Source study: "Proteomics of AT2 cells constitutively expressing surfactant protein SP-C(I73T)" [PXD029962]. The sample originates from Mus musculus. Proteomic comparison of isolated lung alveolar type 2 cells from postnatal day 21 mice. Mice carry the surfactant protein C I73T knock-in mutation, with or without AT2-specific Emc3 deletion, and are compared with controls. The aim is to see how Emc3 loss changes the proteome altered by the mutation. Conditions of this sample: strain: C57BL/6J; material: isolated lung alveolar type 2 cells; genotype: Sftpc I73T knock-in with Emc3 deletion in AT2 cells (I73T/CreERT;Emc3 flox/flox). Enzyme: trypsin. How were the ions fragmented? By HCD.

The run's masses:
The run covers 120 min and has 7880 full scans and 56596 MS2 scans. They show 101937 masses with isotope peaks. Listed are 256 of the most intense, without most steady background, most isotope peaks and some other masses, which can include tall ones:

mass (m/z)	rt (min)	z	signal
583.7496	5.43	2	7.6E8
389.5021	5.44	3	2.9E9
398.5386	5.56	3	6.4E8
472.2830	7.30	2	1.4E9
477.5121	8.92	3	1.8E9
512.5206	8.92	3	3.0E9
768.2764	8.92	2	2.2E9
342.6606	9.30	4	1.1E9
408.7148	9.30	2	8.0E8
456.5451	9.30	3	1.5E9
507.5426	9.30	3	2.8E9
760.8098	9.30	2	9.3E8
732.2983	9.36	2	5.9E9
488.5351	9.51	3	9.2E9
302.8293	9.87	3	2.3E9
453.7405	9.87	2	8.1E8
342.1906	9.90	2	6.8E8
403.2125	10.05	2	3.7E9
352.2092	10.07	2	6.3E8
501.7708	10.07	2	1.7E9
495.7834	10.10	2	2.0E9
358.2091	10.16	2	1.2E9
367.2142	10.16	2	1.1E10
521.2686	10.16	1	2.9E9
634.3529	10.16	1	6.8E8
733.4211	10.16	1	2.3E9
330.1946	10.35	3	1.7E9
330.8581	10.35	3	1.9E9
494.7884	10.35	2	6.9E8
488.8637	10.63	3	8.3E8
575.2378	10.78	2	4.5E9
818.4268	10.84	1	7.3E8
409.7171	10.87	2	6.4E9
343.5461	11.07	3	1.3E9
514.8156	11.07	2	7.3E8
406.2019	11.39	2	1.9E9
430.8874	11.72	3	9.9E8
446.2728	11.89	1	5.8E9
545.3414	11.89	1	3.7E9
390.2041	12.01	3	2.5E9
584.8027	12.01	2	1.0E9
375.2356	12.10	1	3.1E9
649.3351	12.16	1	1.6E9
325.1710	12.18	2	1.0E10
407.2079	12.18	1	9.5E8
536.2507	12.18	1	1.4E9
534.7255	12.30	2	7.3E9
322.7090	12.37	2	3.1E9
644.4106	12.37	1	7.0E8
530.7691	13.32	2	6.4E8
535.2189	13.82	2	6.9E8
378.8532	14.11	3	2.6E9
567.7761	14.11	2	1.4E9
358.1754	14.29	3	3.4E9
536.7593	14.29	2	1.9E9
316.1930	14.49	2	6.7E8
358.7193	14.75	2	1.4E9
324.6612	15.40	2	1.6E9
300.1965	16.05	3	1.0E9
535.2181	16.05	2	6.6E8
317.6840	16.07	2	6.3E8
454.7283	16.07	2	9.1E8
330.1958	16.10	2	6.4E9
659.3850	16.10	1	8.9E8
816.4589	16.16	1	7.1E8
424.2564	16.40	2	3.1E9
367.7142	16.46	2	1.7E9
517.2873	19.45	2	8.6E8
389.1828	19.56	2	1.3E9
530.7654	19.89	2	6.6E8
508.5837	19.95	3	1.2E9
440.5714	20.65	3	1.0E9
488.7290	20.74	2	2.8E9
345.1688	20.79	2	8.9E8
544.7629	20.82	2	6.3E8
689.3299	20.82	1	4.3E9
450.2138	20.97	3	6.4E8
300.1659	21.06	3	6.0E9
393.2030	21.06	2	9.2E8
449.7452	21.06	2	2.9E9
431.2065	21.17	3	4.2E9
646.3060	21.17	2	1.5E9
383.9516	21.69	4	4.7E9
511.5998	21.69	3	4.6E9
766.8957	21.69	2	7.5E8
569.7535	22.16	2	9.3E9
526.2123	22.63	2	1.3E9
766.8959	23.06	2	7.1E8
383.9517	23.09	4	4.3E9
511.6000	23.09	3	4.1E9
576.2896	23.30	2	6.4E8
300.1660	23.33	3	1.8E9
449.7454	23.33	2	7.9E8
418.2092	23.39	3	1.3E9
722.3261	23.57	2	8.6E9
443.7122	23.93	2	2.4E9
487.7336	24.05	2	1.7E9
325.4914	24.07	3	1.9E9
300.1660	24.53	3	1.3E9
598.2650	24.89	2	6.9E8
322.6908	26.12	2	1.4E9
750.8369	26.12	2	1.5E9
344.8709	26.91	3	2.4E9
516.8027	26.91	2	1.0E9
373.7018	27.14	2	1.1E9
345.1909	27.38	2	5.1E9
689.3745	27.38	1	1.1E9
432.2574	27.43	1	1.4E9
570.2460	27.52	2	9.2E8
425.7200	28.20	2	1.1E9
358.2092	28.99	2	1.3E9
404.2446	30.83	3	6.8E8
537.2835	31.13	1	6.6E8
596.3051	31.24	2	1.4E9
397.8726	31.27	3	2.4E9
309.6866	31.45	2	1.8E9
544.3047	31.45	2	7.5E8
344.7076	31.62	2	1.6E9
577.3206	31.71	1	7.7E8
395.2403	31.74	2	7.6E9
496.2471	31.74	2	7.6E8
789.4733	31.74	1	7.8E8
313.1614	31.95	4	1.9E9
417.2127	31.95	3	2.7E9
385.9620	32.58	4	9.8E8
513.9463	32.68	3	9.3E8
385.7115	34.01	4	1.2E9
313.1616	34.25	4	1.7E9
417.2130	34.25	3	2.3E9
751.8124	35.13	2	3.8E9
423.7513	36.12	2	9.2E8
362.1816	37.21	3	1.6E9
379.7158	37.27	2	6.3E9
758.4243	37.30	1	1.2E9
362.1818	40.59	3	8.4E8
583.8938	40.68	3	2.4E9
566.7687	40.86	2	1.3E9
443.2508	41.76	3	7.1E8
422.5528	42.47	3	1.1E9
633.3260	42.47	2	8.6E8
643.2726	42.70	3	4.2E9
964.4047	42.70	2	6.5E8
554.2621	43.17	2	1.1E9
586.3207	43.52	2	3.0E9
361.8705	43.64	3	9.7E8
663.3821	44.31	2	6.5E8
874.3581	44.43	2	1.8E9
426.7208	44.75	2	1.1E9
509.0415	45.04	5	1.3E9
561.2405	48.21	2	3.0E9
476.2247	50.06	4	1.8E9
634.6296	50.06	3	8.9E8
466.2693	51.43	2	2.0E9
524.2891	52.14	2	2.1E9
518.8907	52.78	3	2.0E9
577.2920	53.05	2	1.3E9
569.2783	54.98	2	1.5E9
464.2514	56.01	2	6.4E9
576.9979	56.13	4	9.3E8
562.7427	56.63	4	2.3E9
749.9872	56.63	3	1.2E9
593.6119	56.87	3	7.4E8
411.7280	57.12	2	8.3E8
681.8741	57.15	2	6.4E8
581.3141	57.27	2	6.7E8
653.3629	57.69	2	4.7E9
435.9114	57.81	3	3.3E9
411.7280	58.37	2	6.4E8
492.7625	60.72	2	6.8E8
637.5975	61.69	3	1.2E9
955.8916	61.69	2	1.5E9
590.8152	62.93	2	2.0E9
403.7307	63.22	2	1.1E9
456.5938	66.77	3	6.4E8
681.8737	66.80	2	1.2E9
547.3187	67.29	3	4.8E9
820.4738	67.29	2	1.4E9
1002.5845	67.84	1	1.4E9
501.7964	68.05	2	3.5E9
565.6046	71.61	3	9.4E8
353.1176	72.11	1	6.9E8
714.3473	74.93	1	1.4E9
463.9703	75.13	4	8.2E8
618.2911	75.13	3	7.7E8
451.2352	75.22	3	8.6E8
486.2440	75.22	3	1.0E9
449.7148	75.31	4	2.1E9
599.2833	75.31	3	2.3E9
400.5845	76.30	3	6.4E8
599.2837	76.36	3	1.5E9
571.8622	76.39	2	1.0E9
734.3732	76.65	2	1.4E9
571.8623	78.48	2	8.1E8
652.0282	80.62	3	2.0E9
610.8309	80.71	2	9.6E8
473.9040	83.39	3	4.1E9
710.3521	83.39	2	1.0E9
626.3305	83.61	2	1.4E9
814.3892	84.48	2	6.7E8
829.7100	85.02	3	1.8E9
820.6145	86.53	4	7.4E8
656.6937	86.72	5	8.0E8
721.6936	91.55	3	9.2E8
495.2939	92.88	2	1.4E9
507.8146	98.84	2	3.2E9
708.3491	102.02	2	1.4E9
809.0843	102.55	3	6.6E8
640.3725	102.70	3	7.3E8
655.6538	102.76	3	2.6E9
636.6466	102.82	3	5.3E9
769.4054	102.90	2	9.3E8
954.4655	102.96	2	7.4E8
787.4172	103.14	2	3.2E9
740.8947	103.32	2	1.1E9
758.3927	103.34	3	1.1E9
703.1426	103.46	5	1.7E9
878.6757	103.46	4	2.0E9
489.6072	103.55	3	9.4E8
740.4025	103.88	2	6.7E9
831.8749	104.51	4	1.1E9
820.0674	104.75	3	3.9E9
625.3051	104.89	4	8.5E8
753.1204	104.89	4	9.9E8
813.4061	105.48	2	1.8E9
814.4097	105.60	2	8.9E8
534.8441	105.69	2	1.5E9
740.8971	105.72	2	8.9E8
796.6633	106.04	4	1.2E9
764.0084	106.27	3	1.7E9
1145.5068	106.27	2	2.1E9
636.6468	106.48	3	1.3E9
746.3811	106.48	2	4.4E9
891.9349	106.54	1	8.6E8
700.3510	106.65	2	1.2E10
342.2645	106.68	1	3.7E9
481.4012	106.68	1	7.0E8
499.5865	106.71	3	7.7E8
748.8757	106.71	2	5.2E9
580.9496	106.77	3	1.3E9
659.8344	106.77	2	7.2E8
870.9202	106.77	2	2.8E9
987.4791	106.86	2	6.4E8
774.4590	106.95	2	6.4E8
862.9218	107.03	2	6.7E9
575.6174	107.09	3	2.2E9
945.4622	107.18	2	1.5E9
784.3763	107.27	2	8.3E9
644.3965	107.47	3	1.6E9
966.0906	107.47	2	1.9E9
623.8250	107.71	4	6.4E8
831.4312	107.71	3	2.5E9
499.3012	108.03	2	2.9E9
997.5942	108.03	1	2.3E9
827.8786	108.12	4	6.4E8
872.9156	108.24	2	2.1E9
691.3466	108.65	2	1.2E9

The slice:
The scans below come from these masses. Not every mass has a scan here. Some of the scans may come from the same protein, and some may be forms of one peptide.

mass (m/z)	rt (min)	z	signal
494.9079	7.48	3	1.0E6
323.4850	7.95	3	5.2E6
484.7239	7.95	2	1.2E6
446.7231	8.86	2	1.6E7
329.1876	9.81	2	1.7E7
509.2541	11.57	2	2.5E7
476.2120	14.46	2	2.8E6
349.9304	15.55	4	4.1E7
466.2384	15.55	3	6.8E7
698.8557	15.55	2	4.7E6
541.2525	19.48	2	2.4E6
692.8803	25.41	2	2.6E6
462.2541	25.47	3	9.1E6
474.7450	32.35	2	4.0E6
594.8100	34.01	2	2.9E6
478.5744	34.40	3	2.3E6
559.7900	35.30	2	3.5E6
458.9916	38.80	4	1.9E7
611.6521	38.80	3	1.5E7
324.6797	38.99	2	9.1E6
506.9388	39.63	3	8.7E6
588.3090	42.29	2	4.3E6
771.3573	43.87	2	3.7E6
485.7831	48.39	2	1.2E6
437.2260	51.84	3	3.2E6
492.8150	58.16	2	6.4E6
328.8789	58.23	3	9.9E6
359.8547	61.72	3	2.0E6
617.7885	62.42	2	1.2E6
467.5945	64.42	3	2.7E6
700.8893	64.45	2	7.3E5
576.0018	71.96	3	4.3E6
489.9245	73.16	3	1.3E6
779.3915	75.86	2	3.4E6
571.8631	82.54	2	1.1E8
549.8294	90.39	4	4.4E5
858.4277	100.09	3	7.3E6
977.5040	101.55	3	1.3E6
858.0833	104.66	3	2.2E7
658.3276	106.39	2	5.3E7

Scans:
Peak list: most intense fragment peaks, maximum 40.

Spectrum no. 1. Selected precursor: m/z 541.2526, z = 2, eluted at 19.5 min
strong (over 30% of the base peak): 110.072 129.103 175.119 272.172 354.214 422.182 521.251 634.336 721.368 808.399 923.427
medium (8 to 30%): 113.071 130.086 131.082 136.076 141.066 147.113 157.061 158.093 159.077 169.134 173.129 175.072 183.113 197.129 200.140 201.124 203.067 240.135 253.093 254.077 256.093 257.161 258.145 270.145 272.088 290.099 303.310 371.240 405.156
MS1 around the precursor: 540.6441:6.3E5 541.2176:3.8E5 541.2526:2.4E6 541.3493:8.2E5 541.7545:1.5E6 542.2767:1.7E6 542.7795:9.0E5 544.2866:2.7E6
Call: ASDSSLVC(cam)SR
Probability correct: 99%
Peaks accounted for: 131.08 a2, 141.07 b2-H2O, 157.06 internal-SS-H2O, 158.09 y1-NH3, 159.08 b2, 173.13 internal-SL-CO, 175.07 internal-SS, 175.12 y1, 183.11 internal-SL-H2O, 201.12 internal-SL, 203.07 internal-SD, 256.09 b3-H2O, 272.09 internal-SDS-H2O, 290.10 internal-SDS, 405.16 y3-NH3, 422.18 y3, 521.25 y4, 634.34 y5, 721.37 y6, 808.40 y7, 923.43 y8

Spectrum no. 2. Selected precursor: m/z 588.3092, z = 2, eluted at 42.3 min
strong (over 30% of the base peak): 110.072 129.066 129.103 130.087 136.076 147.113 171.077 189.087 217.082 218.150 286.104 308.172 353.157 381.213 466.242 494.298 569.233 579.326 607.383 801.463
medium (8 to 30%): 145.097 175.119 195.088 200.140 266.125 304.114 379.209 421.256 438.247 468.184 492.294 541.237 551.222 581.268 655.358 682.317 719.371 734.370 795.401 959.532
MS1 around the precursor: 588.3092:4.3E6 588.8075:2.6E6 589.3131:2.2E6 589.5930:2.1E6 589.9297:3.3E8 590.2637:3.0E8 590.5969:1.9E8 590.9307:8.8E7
Call: TDSAGHILYAK
Probability correct: 99%
Peaks accounted for: 110.07 imm(H), 129.07 internal-AG, 129.10 y1-H2O, 130.09 y1-NH3, 136.08 imm(Y), 147.11 y1, 189.09 a2, 195.09 internal-GH, 200.14 y2-H2O, 217.08 b2, 218.15 y2, 266.13 internal-AGH, 286.10 b3-H2O, 304.11 b3, 308.17 internal-GHI, 353.16 internal-SAGH, 379.21 internal-AGHI, 381.21 y3, 421.26 internal-GHIL, 494.30 y4, 541.24 a6, 551.22 b6-H2O, 569.23 b6, 607.38 y5, 682.32 b7, 795.40 b8, 801.46 y7, 959.53 y9

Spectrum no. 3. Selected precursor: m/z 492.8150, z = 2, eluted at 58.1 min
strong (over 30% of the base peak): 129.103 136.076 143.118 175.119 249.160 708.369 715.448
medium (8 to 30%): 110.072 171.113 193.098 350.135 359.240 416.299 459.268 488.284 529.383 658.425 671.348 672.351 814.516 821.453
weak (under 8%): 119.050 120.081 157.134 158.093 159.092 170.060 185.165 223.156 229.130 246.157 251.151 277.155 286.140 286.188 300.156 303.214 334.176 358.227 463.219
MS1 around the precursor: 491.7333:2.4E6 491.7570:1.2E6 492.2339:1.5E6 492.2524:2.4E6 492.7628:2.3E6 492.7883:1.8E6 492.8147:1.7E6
Call: GLVGEIIKR
Probability correct: 99%
Peaks accounted for: 143.12 a2, 158.09 y1-NH3, 171.11 b2, 175.12 y1, 286.14 internal-VGE, 286.19 y2-NH3, 300.16 internal-GEI, 303.21 y2, 358.23 y6 2+, 416.30 y3, 529.38 y4, 658.43 y5, 715.45 y6, 814.52 y7

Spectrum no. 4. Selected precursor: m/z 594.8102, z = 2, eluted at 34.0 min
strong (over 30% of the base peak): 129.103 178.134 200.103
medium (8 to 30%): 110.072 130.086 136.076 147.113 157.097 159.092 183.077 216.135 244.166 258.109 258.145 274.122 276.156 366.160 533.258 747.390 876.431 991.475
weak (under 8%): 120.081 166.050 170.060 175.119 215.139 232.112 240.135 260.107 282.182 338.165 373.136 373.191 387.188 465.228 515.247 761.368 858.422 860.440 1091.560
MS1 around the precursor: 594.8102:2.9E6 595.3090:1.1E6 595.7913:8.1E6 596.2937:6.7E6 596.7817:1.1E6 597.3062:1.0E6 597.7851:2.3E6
Call: PSKETIEQEK
Probability correct: 99%
Peaks accounted for: 129.10 y1-H2O, 130.09 y1-NH3, 147.11 y1, 157.10 a2, 258.15 y2-H2O, 276.16 y2, 387.19 y3-NH3, 515.25 y4-H2O, 533.26 y4, 747.39 y6, 858.42 y7-H2O, 876.43 y7, 1091.56 y9

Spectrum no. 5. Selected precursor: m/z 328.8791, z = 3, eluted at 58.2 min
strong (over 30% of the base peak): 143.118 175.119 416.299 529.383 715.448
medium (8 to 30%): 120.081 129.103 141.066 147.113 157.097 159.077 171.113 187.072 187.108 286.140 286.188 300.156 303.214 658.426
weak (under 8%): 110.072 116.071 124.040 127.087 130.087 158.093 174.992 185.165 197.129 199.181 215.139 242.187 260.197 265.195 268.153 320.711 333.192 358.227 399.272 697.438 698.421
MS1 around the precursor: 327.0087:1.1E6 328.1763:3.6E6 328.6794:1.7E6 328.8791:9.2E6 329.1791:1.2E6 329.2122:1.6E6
Same neutral mass as scan 3, in a different charge state and at about the same time. Recurring here: scan 3's b2, y1, y2, y3, y4, y5, y6 and y6 2+.
Call: GLVGEIIKR
Probability correct: 99%
Peaks accounted for: 129.10 internal-VG-CO, 143.12 a2, 157.10 internal-VG, 158.09 y1-NH3, 159.08 internal-GE-CO, 171.11 b2, 175.12 y1, 187.07 internal-GE, 242.19 a3, 265.20 y4 2+, 286.14 internal-VGE, 286.19 y2-NH3, 300.16 internal-GEI, 303.21 y2, 320.71 y5-H2O 2+, 358.23 y6 2+, 399.27 y3-NH3, 416.30 y3, 529.38 y4, 658.43 y5, 697.44 y6-H2O, 698.42 y6-NH3, 715.45 y6

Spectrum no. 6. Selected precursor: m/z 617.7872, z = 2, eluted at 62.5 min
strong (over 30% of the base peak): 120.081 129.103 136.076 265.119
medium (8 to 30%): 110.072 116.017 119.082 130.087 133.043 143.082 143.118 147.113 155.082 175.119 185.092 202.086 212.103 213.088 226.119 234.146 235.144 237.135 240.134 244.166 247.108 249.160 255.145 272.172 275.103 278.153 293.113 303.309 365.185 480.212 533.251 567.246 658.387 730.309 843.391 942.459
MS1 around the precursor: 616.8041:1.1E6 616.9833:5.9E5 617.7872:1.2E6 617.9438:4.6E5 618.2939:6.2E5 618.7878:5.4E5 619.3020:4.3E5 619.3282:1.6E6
Call: EYVLYSDSMK
Probability correct: 99%
Peaks accounted for: 129.10 y1-H2O, 130.09 y1-NH3, 136.08 imm(Y), 147.11 y1, 265.12 a2, 275.10 b2-H2O, 278.15 y2, 293.11 b2, 365.19 y3, 480.21 y4, 567.25 y5, 730.31 y6, 843.39 y7, 942.46 y8

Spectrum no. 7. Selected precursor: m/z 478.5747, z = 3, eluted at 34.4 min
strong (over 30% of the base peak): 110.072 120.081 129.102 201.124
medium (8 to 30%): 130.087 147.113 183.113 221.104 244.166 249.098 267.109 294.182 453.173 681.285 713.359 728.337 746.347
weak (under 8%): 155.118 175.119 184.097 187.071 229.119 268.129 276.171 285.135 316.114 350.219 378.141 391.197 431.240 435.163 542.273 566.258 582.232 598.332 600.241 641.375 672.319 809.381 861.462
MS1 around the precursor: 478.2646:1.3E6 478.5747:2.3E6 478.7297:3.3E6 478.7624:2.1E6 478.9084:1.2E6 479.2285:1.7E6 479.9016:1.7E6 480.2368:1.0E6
Call: LNSEEC(cam)ADVLKR
Probability correct: 60%
Peaks accounted for: 175.12 y1, 431.24 y7 2+, 861.46 y7

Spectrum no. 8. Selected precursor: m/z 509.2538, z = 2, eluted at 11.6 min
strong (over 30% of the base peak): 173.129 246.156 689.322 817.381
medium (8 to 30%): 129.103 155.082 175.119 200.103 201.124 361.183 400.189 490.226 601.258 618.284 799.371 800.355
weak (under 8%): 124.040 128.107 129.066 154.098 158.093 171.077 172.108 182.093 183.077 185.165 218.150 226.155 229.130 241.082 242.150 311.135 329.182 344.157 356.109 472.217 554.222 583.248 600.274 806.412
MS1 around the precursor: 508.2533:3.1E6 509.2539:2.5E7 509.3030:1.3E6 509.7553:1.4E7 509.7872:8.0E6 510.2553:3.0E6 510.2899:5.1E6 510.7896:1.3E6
Call: SLQAQEDAR
Probability correct: 99%
Peaks accounted for: 158.09 y1-NH3, 172.11 internal-QA-CO, 173.13 a2, 175.12 y1, 200.10 internal-QA, 201.12 b2, 229.13 y2-NH3, 242.15 internal-LQ, 246.16 y2, 329.18 b3, 344.16 y3-NH3, 361.18 y3, 400.19 y7-H2O 2+, 472.22 y4-H2O, 490.23 y4, 600.27 y5-H2O, 601.26 y5-NH3, 618.28 y5, 689.32 y6, 799.37 y7-H2O, 800.36 y7-NH3, 817.38 y7

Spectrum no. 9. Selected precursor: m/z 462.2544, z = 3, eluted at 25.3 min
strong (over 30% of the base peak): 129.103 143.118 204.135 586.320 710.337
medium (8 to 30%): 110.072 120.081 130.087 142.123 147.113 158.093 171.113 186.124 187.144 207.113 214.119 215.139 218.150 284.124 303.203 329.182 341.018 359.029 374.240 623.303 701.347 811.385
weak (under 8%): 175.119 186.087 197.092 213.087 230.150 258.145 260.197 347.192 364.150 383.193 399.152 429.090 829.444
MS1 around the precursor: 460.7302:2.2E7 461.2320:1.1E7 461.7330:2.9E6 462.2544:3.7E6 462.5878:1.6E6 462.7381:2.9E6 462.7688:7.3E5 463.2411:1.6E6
Call: GIVNATKDPDAVGK
Probability correct: 99%
Peaks accounted for: 129.10 y1-H2O, 130.09 y1-NH3, 143.12 a2, 147.11 y1, 158.09 internal-NA-CO, 171.11 b2, 186.09 internal-NA, 186.12 y2-H2O, 204.14 y2, 213.09 internal-DP, 214.12 internal-VN, 230.15 internal-TK, 284.12 internal-PDA, 303.20 y3, 374.24 y4, 383.19 internal-PDAV, 399.15 internal-DPDA, 586.32 y6, 701.35 y7, 829.44 y8

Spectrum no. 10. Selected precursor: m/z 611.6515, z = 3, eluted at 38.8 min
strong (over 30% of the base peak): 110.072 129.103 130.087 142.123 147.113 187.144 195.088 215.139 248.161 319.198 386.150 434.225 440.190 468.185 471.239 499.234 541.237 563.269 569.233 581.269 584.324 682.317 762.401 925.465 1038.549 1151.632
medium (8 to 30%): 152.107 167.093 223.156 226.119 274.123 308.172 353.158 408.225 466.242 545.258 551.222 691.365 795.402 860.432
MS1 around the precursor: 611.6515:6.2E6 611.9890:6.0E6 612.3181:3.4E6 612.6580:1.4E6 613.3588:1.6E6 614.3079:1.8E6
Against scan 2, the neutral mass is about 657.33 Da heavier. Shared peaks include scan 2's y1. Moved by the same mass: that scan's y3 to 1038.55 (y9 here), y4 to 1151.63 (y10 here).
Call: ITDSAGHILYAKEDATK
Probability correct: 99%
Peaks accounted for: 110.07 imm(H), 129.10 y1-H2O, 130.09 y1-NH3, 147.11 y1, 167.09 internal-GH-CO, 187.14 a2, 195.09 internal-GH, 215.14 b2, 248.16 y2, 308.17 internal-GHI, 319.20 y3, 353.16 internal-SAGH, 434.23 y4, 545.26 b6, 563.27 y5, 682.32 b7, 691.37 y6, 762.40 y7, 795.40 b8, 860.43 y16 2+, 925.47 y8, 1038.55 y9, 1151.63 y10

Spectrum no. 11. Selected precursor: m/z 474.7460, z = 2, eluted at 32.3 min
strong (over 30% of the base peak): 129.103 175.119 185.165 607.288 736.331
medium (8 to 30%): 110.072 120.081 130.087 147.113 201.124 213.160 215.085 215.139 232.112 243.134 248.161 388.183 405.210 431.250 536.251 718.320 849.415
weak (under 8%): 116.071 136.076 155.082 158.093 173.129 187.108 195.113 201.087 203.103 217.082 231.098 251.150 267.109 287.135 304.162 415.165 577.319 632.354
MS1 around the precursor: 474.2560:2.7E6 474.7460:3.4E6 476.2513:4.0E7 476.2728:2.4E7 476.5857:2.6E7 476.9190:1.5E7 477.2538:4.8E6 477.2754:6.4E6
Call: VLEAMTER
Probability correct: 99%
Peaks accounted for: 158.09 y1-NH3, 175.12 y1, 185.17 a2, 201.09 internal-EA, 203.10 internal-TE-CO, 213.16 b2, 215.14 internal-LE-CO, 231.10 internal-TE, 243.13 internal-LE, 287.14 y2-NH3, 304.16 y2, 388.18 y3-NH3, 405.21 y3, 536.25 y4, 607.29 y5, 718.32 y6-H2O, 736.33 y6, 849.42 y7

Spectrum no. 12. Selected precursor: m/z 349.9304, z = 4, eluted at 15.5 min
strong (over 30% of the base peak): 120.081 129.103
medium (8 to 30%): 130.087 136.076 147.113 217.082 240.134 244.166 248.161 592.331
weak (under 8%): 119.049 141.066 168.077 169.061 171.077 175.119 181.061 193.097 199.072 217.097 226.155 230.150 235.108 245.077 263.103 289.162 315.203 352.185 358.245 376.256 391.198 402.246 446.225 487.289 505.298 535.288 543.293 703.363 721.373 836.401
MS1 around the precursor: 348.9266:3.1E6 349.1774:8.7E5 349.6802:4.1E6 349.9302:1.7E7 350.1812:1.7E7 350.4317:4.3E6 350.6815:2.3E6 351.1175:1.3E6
Call: EGVKFDESEKTK
Probability correct: 99%
Peaks accounted for: 120.08 imm(F), 129.10 y1-H2O, 130.09 y1-NH3, 147.11 y1, 169.06 b2-H2O, 230.15 y2-H2O, 248.16 y2, 352.19 y6-H2O 2+, 358.25 y3-H2O, 376.26 y3, 391.20 internal-KFD, 446.23 internal-SEKT, 487.29 y4-H2O, 505.30 y4, 543.29 b5-H2O, 592.33 y5, 703.36 y6-H2O, 721.37 y6, 836.40 y7

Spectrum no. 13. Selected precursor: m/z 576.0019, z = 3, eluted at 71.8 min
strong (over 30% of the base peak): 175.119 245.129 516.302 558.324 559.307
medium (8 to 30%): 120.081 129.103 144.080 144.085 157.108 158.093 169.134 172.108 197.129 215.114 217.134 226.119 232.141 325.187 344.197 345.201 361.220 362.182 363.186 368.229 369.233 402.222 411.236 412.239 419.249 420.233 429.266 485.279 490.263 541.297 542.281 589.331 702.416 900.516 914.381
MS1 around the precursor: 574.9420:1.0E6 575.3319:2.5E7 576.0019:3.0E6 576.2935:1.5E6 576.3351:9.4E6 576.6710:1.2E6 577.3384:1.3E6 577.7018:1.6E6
Call: VPKKSEGVPTILEEAK with an M+1 precursor
Probability correct: 80%
Peaks accounted for: 129.10 y1-H2O, 169.13 a2, 197.13 b2, 402.22 y7 2+, 589.33 y5, 702.42 y6, 900.52 y8

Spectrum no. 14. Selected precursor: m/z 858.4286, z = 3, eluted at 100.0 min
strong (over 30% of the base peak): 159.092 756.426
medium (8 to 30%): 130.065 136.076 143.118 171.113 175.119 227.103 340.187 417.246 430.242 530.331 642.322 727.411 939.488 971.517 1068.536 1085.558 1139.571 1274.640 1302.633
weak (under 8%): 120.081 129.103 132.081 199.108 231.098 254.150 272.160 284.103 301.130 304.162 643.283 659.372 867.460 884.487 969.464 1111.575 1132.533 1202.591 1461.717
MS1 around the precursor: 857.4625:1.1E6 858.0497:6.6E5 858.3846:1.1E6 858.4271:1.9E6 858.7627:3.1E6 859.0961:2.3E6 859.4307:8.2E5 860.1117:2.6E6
Call: AVTELGRPDAEYWNSQPEILER
Probability correct: 99%
Peaks accounted for: 136.08 imm(Y), 143.12 a2, 159.09 imm(W), 171.11 b2, 175.12 y1, 199.11 internal-PE-CO, 227.10 internal-PE, 231.10 internal-TE, 254.15 b3-H2O, 272.16 b3, 301.13 internal-WN, 304.16 y2, 340.19 internal-PEI, 417.25 y3, 530.33 y4, 659.37 y5, 727.41 b7, 756.43 y6, 867.46 y7-NH3, 884.49 y7, 939.49 b9, 971.52 y8, 1068.54 y9-NH3, 1085.56 y9, 1111.58 a11, 1139.57 b11, 1274.64 a12, 1302.63 b12

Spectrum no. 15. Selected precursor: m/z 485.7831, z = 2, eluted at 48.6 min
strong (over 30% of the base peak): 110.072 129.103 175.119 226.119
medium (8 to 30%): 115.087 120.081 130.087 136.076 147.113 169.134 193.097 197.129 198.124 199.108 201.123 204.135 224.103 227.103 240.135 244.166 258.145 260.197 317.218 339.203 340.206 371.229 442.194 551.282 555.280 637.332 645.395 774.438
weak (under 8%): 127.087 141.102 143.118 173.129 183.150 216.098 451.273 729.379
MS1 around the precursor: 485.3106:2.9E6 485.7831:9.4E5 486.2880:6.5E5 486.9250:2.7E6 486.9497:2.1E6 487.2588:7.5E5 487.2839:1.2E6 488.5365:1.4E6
Call: VPETNILGK
Probability correct: 90%
Peaks accounted for: 129.10 y1-H2O, 130.09 y1-NH3, 147.11 y1, 169.13 a2, 197.13 b2, 204.14 y2, 317.22 y3, 442.19 internal-PETN, 555.28 internal-PETNI, 645.40 y6, 774.44 y7

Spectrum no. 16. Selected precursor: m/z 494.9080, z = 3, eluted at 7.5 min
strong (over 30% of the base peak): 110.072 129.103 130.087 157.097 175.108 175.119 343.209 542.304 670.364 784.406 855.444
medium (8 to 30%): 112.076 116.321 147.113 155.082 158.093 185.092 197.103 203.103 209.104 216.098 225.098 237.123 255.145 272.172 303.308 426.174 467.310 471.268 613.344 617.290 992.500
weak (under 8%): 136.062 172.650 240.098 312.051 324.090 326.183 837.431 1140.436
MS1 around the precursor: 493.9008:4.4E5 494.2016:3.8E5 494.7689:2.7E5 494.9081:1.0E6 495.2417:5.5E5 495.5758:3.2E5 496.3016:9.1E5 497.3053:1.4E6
Call: TTNSSHANGAAQAPR
Probability correct: 99%
Peaks accounted for: 110.07 imm(H), 158.09 y1-NH3, 175.11 a2, 175.12 y1, 185.09 b2-H2O, 197.10 internal-SH-CO, 203.10 b2, 209.10 internal-HA, 216.10 internal-TN, 225.10 internal-SH, 255.15 y2-NH3, 272.17 y2, 326.18 y3-NH3, 343.21 y3, 426.17 internal-NSSH, 471.27 y4, 542.30 y5, 613.34 y6, 670.36 y7, 784.41 y8, 855.44 y9, 992.50 y10

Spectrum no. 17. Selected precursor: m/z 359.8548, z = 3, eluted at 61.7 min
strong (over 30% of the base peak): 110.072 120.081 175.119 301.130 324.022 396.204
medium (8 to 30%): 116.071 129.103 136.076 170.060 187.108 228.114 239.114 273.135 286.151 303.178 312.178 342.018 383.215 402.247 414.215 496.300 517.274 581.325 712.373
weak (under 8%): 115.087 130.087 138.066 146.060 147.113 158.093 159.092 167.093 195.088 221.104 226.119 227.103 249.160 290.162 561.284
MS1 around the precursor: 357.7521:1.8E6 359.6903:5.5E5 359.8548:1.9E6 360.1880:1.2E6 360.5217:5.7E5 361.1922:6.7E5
Call: HYLFDVQR
Probability correct: 99%
Peaks accounted for: 110.07 imm(H), 120.08 imm(F), 136.08 imm(Y), 158.09 y1-NH3, 175.12 y1, 273.14 a2, 286.15 y2-NH3, 301.13 b2, 303.18 y2, 396.20 b3-H2O, 402.25 y3, 414.22 b3, 517.27 y4, 561.28 b4

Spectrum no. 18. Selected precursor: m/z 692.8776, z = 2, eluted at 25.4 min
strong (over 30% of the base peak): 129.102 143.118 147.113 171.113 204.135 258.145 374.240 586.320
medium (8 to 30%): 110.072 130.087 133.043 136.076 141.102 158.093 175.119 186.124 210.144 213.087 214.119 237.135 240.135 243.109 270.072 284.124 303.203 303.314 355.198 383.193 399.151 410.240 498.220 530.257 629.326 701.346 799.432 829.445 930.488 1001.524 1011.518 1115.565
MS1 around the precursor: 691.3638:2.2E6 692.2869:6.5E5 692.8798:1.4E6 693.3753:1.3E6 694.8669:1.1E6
The same neutral mass as scan 9, at another charge and at about the same time. Recurring here: that scan's b2, y1, y2, y3, y4, y6, y7 and y8.
Call: GIVNATKDPDAVGK
Probability correct: 99%
Peaks accounted for: 129.10 y1-H2O, 130.09 y1-NH3, 143.12 a2, 147.11 y1, 171.11 b2, 186.12 y2-H2O, 204.14 y2, 213.09 internal-DP, 214.12 internal-VN, 284.12 internal-PDA, 303.20 y3, 374.24 y4, 383.19 internal-PDAV, 399.15 internal-DPDA, 586.32 y6, 701.35 y7, 799.43 b8, 829.45 y8, 930.49 y9, 1001.52 y10, 1011.52 b10, 1115.57 y11

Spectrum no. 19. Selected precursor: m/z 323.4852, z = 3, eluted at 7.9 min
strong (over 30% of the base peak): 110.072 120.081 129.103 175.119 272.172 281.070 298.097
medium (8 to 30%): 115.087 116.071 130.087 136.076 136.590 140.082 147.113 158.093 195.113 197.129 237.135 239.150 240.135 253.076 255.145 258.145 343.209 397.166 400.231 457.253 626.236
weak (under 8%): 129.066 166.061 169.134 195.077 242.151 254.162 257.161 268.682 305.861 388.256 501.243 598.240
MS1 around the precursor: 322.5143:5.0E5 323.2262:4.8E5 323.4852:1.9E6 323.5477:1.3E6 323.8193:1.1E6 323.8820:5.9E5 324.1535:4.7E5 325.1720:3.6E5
Call: C(cam)HVDGGAPR
Probability correct: 99%
Peaks accounted for: 110.07 imm(H), 129.07 internal-GA, 136.59 y2 2+, 158.09 y1-NH3, 175.12 y1, 237.14 internal-HV, 254.16 y2-H2O, 255.15 y2-NH3, 272.17 y2, 298.10 b2, 343.21 y3, 397.17 b3, 400.23 y4, 457.25 y5, 598.24 a6, 626.24 b6

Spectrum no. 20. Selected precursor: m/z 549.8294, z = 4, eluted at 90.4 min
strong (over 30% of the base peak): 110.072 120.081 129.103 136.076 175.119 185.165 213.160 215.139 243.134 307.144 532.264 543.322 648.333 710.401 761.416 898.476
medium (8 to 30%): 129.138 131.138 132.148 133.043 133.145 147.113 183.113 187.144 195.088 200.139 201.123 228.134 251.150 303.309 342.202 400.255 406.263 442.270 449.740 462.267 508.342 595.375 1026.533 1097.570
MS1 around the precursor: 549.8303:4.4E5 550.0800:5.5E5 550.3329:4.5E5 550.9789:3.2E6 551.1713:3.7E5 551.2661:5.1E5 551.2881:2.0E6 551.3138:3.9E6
Call: none found

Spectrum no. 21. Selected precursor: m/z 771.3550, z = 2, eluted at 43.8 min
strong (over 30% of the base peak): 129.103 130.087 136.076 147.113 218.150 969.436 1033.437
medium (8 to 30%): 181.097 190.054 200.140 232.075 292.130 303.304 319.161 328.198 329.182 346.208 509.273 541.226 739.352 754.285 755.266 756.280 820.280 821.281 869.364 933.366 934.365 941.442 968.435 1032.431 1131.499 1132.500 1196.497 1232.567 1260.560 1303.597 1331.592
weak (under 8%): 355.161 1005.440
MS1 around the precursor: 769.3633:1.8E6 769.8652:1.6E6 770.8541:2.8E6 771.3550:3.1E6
Call: (carb)-M(ox)DDREDLVYQAK
Probability correct: 85%
Peaks accounted for: 129.10 y1-H2O, 130.09 y1-NH3, 136.08 imm(Y), 147.11 y1, 200.14 y2-H2O, 218.15 y2, 292.13 internal-YQ, 328.20 y3-H2O, 329.18 y3-NH3, 346.21 y3, 509.27 y4, 739.35 precursor-CH4SO 2+, 821.28 b6, 934.37 b7, 969.44 b8-CH4SO, 1005.44 a8, 1033.44 b8, 1132.50 b9-CH4SO, 1196.50 b9, 1260.56 b10-CH4SO, 1331.59 b11-CH4SO

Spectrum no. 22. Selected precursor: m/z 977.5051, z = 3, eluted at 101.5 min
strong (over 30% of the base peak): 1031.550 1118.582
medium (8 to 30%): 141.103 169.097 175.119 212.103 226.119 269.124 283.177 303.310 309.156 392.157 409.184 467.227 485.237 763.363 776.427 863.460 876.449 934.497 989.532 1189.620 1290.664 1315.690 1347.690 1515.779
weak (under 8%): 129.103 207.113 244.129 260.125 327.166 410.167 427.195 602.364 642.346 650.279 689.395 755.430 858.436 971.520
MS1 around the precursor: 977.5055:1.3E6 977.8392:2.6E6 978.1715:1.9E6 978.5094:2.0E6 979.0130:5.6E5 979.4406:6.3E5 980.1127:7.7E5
Call: SFGDKDLILPNGGTPAGTASPASSSSLLNR
Probability correct: 99%
Peaks accounted for: 141.10 internal-PA-CO, 169.10 internal-PA, 175.12 y1, 207.11 a2, 212.10 internal-PN, 226.12 internal-PAG, 244.13 internal-DK, 260.13 internal-TAS, 269.12 internal-PNG, 327.17 internal-GTPA, 427.20 internal-PNGGT, 485.24 internal-PAGTAS, 602.36 y5, 650.28 b6, 689.40 y6, 763.36 b7, 776.43 y7, 858.44 b8-H2O, 863.46 y8, 876.45 b8, 934.50 y9, 971.52 b9-H2O, 989.53 b9, 1031.55 y10, 1118.58 y11, 1189.62 y12, 1290.66 y13, 1347.69 y14, 1515.78 y16

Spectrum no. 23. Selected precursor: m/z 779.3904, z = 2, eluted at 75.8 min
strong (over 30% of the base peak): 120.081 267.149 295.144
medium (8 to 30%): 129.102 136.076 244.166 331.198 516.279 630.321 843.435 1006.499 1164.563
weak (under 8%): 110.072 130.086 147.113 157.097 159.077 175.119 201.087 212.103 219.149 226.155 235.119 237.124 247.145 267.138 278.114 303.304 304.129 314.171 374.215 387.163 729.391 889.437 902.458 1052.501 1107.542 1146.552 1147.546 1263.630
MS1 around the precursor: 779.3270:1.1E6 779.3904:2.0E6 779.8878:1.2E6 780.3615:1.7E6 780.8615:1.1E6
Call: FFVGTYNVNGQSPK
Probability correct: 99%
Peaks accounted for: 120.08 imm(F), 129.10 y1-H2O, 130.09 y1-NH3, 136.08 imm(Y), 147.11 y1, 157.10 internal-VG, 159.08 internal-GT, 219.15 internal-FV-CO, 226.16 y2-H2O, 244.17 y2, 247.15 internal-FV, 267.15 a2, 278.11 internal-YN, 295.14 b2, 314.17 y3-NH3, 331.20 y3, 387.16 internal-NGQS, 516.28 y5, 630.32 y6, 729.39 y7, 843.44 y8, 1006.50 y9, 1107.54 y10, 1146.55 y11-H2O, 1147.55 y11-NH3, 1164.56 y11, 1263.63 y12

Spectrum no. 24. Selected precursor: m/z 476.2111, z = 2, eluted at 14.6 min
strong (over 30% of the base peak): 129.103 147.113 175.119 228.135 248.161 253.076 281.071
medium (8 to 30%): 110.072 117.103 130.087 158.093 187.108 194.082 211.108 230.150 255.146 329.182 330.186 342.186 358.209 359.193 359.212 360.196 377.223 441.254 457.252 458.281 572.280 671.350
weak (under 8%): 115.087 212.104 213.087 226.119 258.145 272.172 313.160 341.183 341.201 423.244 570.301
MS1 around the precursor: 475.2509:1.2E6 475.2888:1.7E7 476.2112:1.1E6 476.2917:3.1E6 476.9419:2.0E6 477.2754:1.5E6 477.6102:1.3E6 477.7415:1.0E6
Relative to scan 19, the neutral mass is about 17.03 Da lighter. The peaks in common include scan 19's y1, y2 and y5. Moved by the same mass: scan 19's b2 to 281.07.
Call: C(pyrocam)HVDGGAPR
Probability correct: 75%
Peaks accounted for: 110.07 imm(H), 158.09 y1-NH3, 175.12 y1, 226.12 internal-GAP, 253.08 a2, 255.15 y2-NH3, 272.17 y2, 281.07 b2, 457.25 y5, 572.28 y6, 671.35 y7

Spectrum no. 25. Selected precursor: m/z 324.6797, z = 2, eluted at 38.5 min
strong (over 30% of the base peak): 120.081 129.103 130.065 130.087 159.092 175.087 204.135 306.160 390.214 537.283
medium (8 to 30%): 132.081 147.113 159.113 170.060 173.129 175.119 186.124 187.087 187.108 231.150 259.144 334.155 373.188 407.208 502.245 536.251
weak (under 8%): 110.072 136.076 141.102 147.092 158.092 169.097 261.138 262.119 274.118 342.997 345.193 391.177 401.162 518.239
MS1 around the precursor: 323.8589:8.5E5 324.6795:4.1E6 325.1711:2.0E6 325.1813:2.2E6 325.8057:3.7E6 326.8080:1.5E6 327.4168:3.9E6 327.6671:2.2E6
Call: KGMAGGK
Probability correct: 85%
Peaks accounted for: 129.10 y1-H2O, 130.09 y1-NH3, 147.11 y1, 169.10 b2-NH3, 186.12 b2, 187.11 y2-NH3, 204.14 y2, 502.25 b6

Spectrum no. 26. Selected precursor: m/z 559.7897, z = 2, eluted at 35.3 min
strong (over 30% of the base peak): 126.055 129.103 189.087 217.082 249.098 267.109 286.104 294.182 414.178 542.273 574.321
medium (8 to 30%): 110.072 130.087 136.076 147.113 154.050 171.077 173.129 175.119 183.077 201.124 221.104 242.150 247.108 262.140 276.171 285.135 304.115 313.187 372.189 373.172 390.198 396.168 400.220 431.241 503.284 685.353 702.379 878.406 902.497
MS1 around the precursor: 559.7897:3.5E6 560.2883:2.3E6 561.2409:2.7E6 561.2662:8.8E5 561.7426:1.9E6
Call: SESLQALQDK
Probability correct: 99%
Peaks accounted for: 129.10 y1-H2O, 130.09 y1-NH3, 147.11 y1, 189.09 a2, 217.08 b2, 262.14 y2, 286.10 b3-H2O, 304.12 b3, 313.19 internal-LQA, 372.19 y3-H2O, 373.17 y3-NH3, 390.20 y3, 400.22 internal-SLQA, 503.28 y4, 574.32 y5, 685.35 y6-NH3, 702.38 y6, 902.50 y8

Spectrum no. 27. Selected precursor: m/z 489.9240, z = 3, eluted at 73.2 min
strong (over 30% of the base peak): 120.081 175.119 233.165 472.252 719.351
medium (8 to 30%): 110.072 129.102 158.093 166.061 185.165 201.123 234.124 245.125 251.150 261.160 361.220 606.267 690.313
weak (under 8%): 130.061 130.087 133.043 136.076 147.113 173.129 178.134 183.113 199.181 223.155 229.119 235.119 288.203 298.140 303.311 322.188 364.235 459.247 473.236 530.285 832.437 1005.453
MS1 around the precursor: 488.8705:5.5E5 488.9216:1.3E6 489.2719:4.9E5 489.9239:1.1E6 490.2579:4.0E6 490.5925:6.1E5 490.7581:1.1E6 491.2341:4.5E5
Call: LHIVDTVC(cam)AHFR
Probability correct: 99%
Peaks accounted for: 110.07 imm(H), 120.08 imm(F), 133.04 imm(C(cam)), 158.09 y1-NH3, 173.13 internal-TV-CO, 175.12 y1, 183.11 internal-TV-H2O, 201.12 internal-TV, 223.16 a2, 251.15 b2, 322.19 y2, 364.24 b3, 459.25 y3, 530.29 y4, 690.31 y5, 1005.45 y8

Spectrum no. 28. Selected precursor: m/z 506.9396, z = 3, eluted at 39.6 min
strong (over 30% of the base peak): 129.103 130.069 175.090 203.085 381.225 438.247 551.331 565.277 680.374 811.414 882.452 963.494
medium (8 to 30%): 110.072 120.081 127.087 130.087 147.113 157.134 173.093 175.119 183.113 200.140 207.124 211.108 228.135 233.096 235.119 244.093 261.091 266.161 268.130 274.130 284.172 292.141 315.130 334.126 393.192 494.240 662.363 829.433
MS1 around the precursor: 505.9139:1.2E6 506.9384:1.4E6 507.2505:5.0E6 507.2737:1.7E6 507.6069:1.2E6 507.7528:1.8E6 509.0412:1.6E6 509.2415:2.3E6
Call: LNEAKPSTIATSMR
Probability correct: 90%
Peaks accounted for: 175.12 y1, 200.14 a2, 211.11 b2-NH3, 228.14 b2, 393.19 y3, 494.24 y4, 565.28 y5, 963.49 y9

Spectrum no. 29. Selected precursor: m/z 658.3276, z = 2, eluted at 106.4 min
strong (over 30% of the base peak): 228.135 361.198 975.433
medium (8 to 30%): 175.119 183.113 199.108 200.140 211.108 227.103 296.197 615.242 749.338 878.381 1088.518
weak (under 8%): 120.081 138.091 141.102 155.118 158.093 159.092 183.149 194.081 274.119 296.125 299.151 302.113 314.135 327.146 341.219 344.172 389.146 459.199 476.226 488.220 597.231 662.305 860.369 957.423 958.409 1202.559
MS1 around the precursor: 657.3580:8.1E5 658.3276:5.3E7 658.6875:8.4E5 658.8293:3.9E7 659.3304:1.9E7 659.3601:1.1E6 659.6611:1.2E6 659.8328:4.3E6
Call: LNLPESWDWR
Probability correct: 99%
Peaks accounted for: 158.09 y1-NH3, 159.09 imm(W), 175.12 y1, 199.11 internal-PE-CO, 200.14 a2, 211.11 b2-NH3, 227.10 internal-PE, 228.14 b2, 274.12 internal-SW, 296.13 internal-PES-H2O, 302.11 internal-WD, 314.14 internal-PES, 341.22 b3, 344.17 y2-NH3, 361.20 y2, 389.15 internal-SWD, 459.20 y3-NH3, 476.23 y3, 488.22 y7 2+, 615.24 internal-PESWD, 662.31 y4, 749.34 y5, 860.37 y6-H2O, 878.38 y6, 957.42 y7-H2O, 958.41 y7-NH3, 975.43 y7, 1088.52 y8, 1202.56 y9

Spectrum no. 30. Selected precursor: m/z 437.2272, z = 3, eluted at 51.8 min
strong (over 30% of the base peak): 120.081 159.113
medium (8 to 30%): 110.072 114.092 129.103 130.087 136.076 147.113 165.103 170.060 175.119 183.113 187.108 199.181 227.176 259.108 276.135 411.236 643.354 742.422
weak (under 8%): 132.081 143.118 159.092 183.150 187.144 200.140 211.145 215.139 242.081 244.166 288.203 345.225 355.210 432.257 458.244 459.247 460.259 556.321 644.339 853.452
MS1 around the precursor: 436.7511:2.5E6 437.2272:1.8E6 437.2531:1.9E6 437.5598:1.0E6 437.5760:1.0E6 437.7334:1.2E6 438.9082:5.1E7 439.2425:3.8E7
Call: no peptide assigned

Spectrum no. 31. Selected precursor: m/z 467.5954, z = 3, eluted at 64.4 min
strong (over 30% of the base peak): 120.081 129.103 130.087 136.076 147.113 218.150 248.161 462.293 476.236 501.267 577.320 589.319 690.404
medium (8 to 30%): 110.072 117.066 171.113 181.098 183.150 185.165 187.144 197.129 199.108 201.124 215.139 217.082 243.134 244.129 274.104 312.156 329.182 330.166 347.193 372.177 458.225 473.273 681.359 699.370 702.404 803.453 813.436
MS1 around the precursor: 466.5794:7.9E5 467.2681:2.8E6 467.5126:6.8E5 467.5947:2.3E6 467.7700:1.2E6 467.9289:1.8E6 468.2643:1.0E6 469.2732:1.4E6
Call: KSEGVPTILEEAK
Probability correct: 99%
Peaks accounted for: 129.10 y1-H2O, 130.09 y1-NH3, 147.11 y1, 187.14 internal-TI-CO, 197.13 internal-VP, 199.11 b2-NH3, 201.12 y2-NH3, 215.14 internal-TI, 217.08 internal-SE, 218.15 y2, 243.13 internal-LE, 274.10 internal-SEG, 329.18 y3-H2O, 330.17 y3-NH3, 347.19 y3, 372.18 internal-LEE, 458.23 y4-H2O, 473.27 a5, 476.24 y4, 501.27 b5, 589.32 y5, 681.36 b7-H2O, 699.37 b7, 702.40 y6, 803.45 y7
Another precursor seems to contribute: SGVLDTLTK (2+, m/z 467.27): 244.13 b3, 248.16 y2, 462.29 y4, 577.32 y5, 690.40 y6

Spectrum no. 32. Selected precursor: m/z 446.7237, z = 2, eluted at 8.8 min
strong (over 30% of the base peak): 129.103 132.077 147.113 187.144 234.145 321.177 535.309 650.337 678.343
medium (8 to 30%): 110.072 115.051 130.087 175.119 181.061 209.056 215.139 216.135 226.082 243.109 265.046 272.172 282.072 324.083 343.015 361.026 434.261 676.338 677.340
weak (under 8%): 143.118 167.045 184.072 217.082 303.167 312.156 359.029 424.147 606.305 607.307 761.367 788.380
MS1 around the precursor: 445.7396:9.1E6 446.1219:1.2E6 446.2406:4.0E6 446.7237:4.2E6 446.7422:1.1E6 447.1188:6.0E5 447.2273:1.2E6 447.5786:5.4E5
Call: no confident match

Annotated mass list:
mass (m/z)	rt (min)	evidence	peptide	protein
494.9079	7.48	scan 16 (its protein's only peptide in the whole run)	TTNSSHANGAAQAPR	Ubr5 (rests on one peptide)
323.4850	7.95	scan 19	C(cam)HVDGGAPR	Icam1
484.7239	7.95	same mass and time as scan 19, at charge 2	C(cam)HVDGGAPR	Icam1
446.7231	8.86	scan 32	unknown	-
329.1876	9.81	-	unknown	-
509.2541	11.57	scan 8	SLQAQEDAR	Spata18
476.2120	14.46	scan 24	C(pyrocam)HVDGGAPR (uncertain)	Icam1, if the peptide is right
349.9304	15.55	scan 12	EGVKFDESEKTK	Hsp90b1
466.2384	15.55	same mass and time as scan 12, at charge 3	EGVKFDESEKTK	Hsp90b1
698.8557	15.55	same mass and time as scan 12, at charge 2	EGVKFDESEKTK	Hsp90b1
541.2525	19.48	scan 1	ASDSSLVC(cam)SR	Eogt
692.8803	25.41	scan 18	GIVNATKDPDAVGK	Ndufa9
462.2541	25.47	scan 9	GIVNATKDPDAVGK	Ndufa9
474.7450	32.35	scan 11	VLEAMTER	Diaph1
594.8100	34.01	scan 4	PSKETIEQEK	Tmsb4x
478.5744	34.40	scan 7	LNSEEC(cam)ADVLKR (uncertain)	Wdr11, if the peptide is right
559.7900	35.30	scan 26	SESLQALQDK	Spata18
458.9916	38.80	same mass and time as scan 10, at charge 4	ITDSAGHILYAKEDATK	Tmed10
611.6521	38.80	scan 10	ITDSAGHILYAKEDATK	Tmed10
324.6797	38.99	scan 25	KGMAGGK	Birc6
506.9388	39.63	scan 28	LNEAKPSTIATSMR	Eif6
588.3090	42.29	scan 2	TDSAGHILYAK	Tmed10
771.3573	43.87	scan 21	(carb)-M(ox)DDREDLVYQAK	Ywhae
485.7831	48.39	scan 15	VPETNILGK	Acadsb
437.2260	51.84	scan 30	unknown	-
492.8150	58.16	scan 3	GLVGEIIKR	Nme2 (or a close relative)
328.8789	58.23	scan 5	GLVGEIIKR	Nme2 (or a close relative)
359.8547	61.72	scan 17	HYLFDVQR	Atp5pb
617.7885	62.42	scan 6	EYVLYSDSMK	Snx30
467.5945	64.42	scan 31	KSEGVPTILEEAK	Diaph1
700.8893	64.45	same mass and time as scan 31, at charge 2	KSEGVPTILEEAK	Diaph1
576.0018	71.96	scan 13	VPKKSEGVPTILEEAK with an M+1 precursor (uncertain)	Diaph1, if the peptide is right
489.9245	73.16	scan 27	LHIVDTVC(cam)AHFR	Clic3
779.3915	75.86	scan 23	FFVGTYNVNGQSPK	Inpp5b
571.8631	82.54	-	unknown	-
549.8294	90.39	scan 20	unknown	-
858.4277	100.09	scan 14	AVTELGRPDAEYWNSQPEILER	H2-Ab1
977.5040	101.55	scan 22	SFGDKDLILPNGGTPAGTASPASSSSLLNR	Snx30
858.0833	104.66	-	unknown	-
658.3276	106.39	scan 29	LNLPESWDWR	Ctsc

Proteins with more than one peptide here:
- Scans 2 and 10: 2 peptides of Transmembrane emp24 domain-containing protein 10 (Tmed10, Q9D1D4). These scans cover residues 76-92 of its 219 residues.
- Scans 6 and 22: 2 peptides of Sorting nexin-30 (Snx30, Q8CE50). These scans cover residues 48-77 and 329-338 of its 437 residues.
- Scans 8 and 26: 2 peptides of Mitochondria-eating protein (Spata18, Q0P557). These scans cover residues 11-20 and 174-182 of its 537 residues.
- Scans 11 and 31: 2 peptides of Protein diaphanous homolog 1 (Diaph1, O08808). These scans cover residues 270-277 and 1236-1248 of its 1255 residues. Scan 13 may belong here too.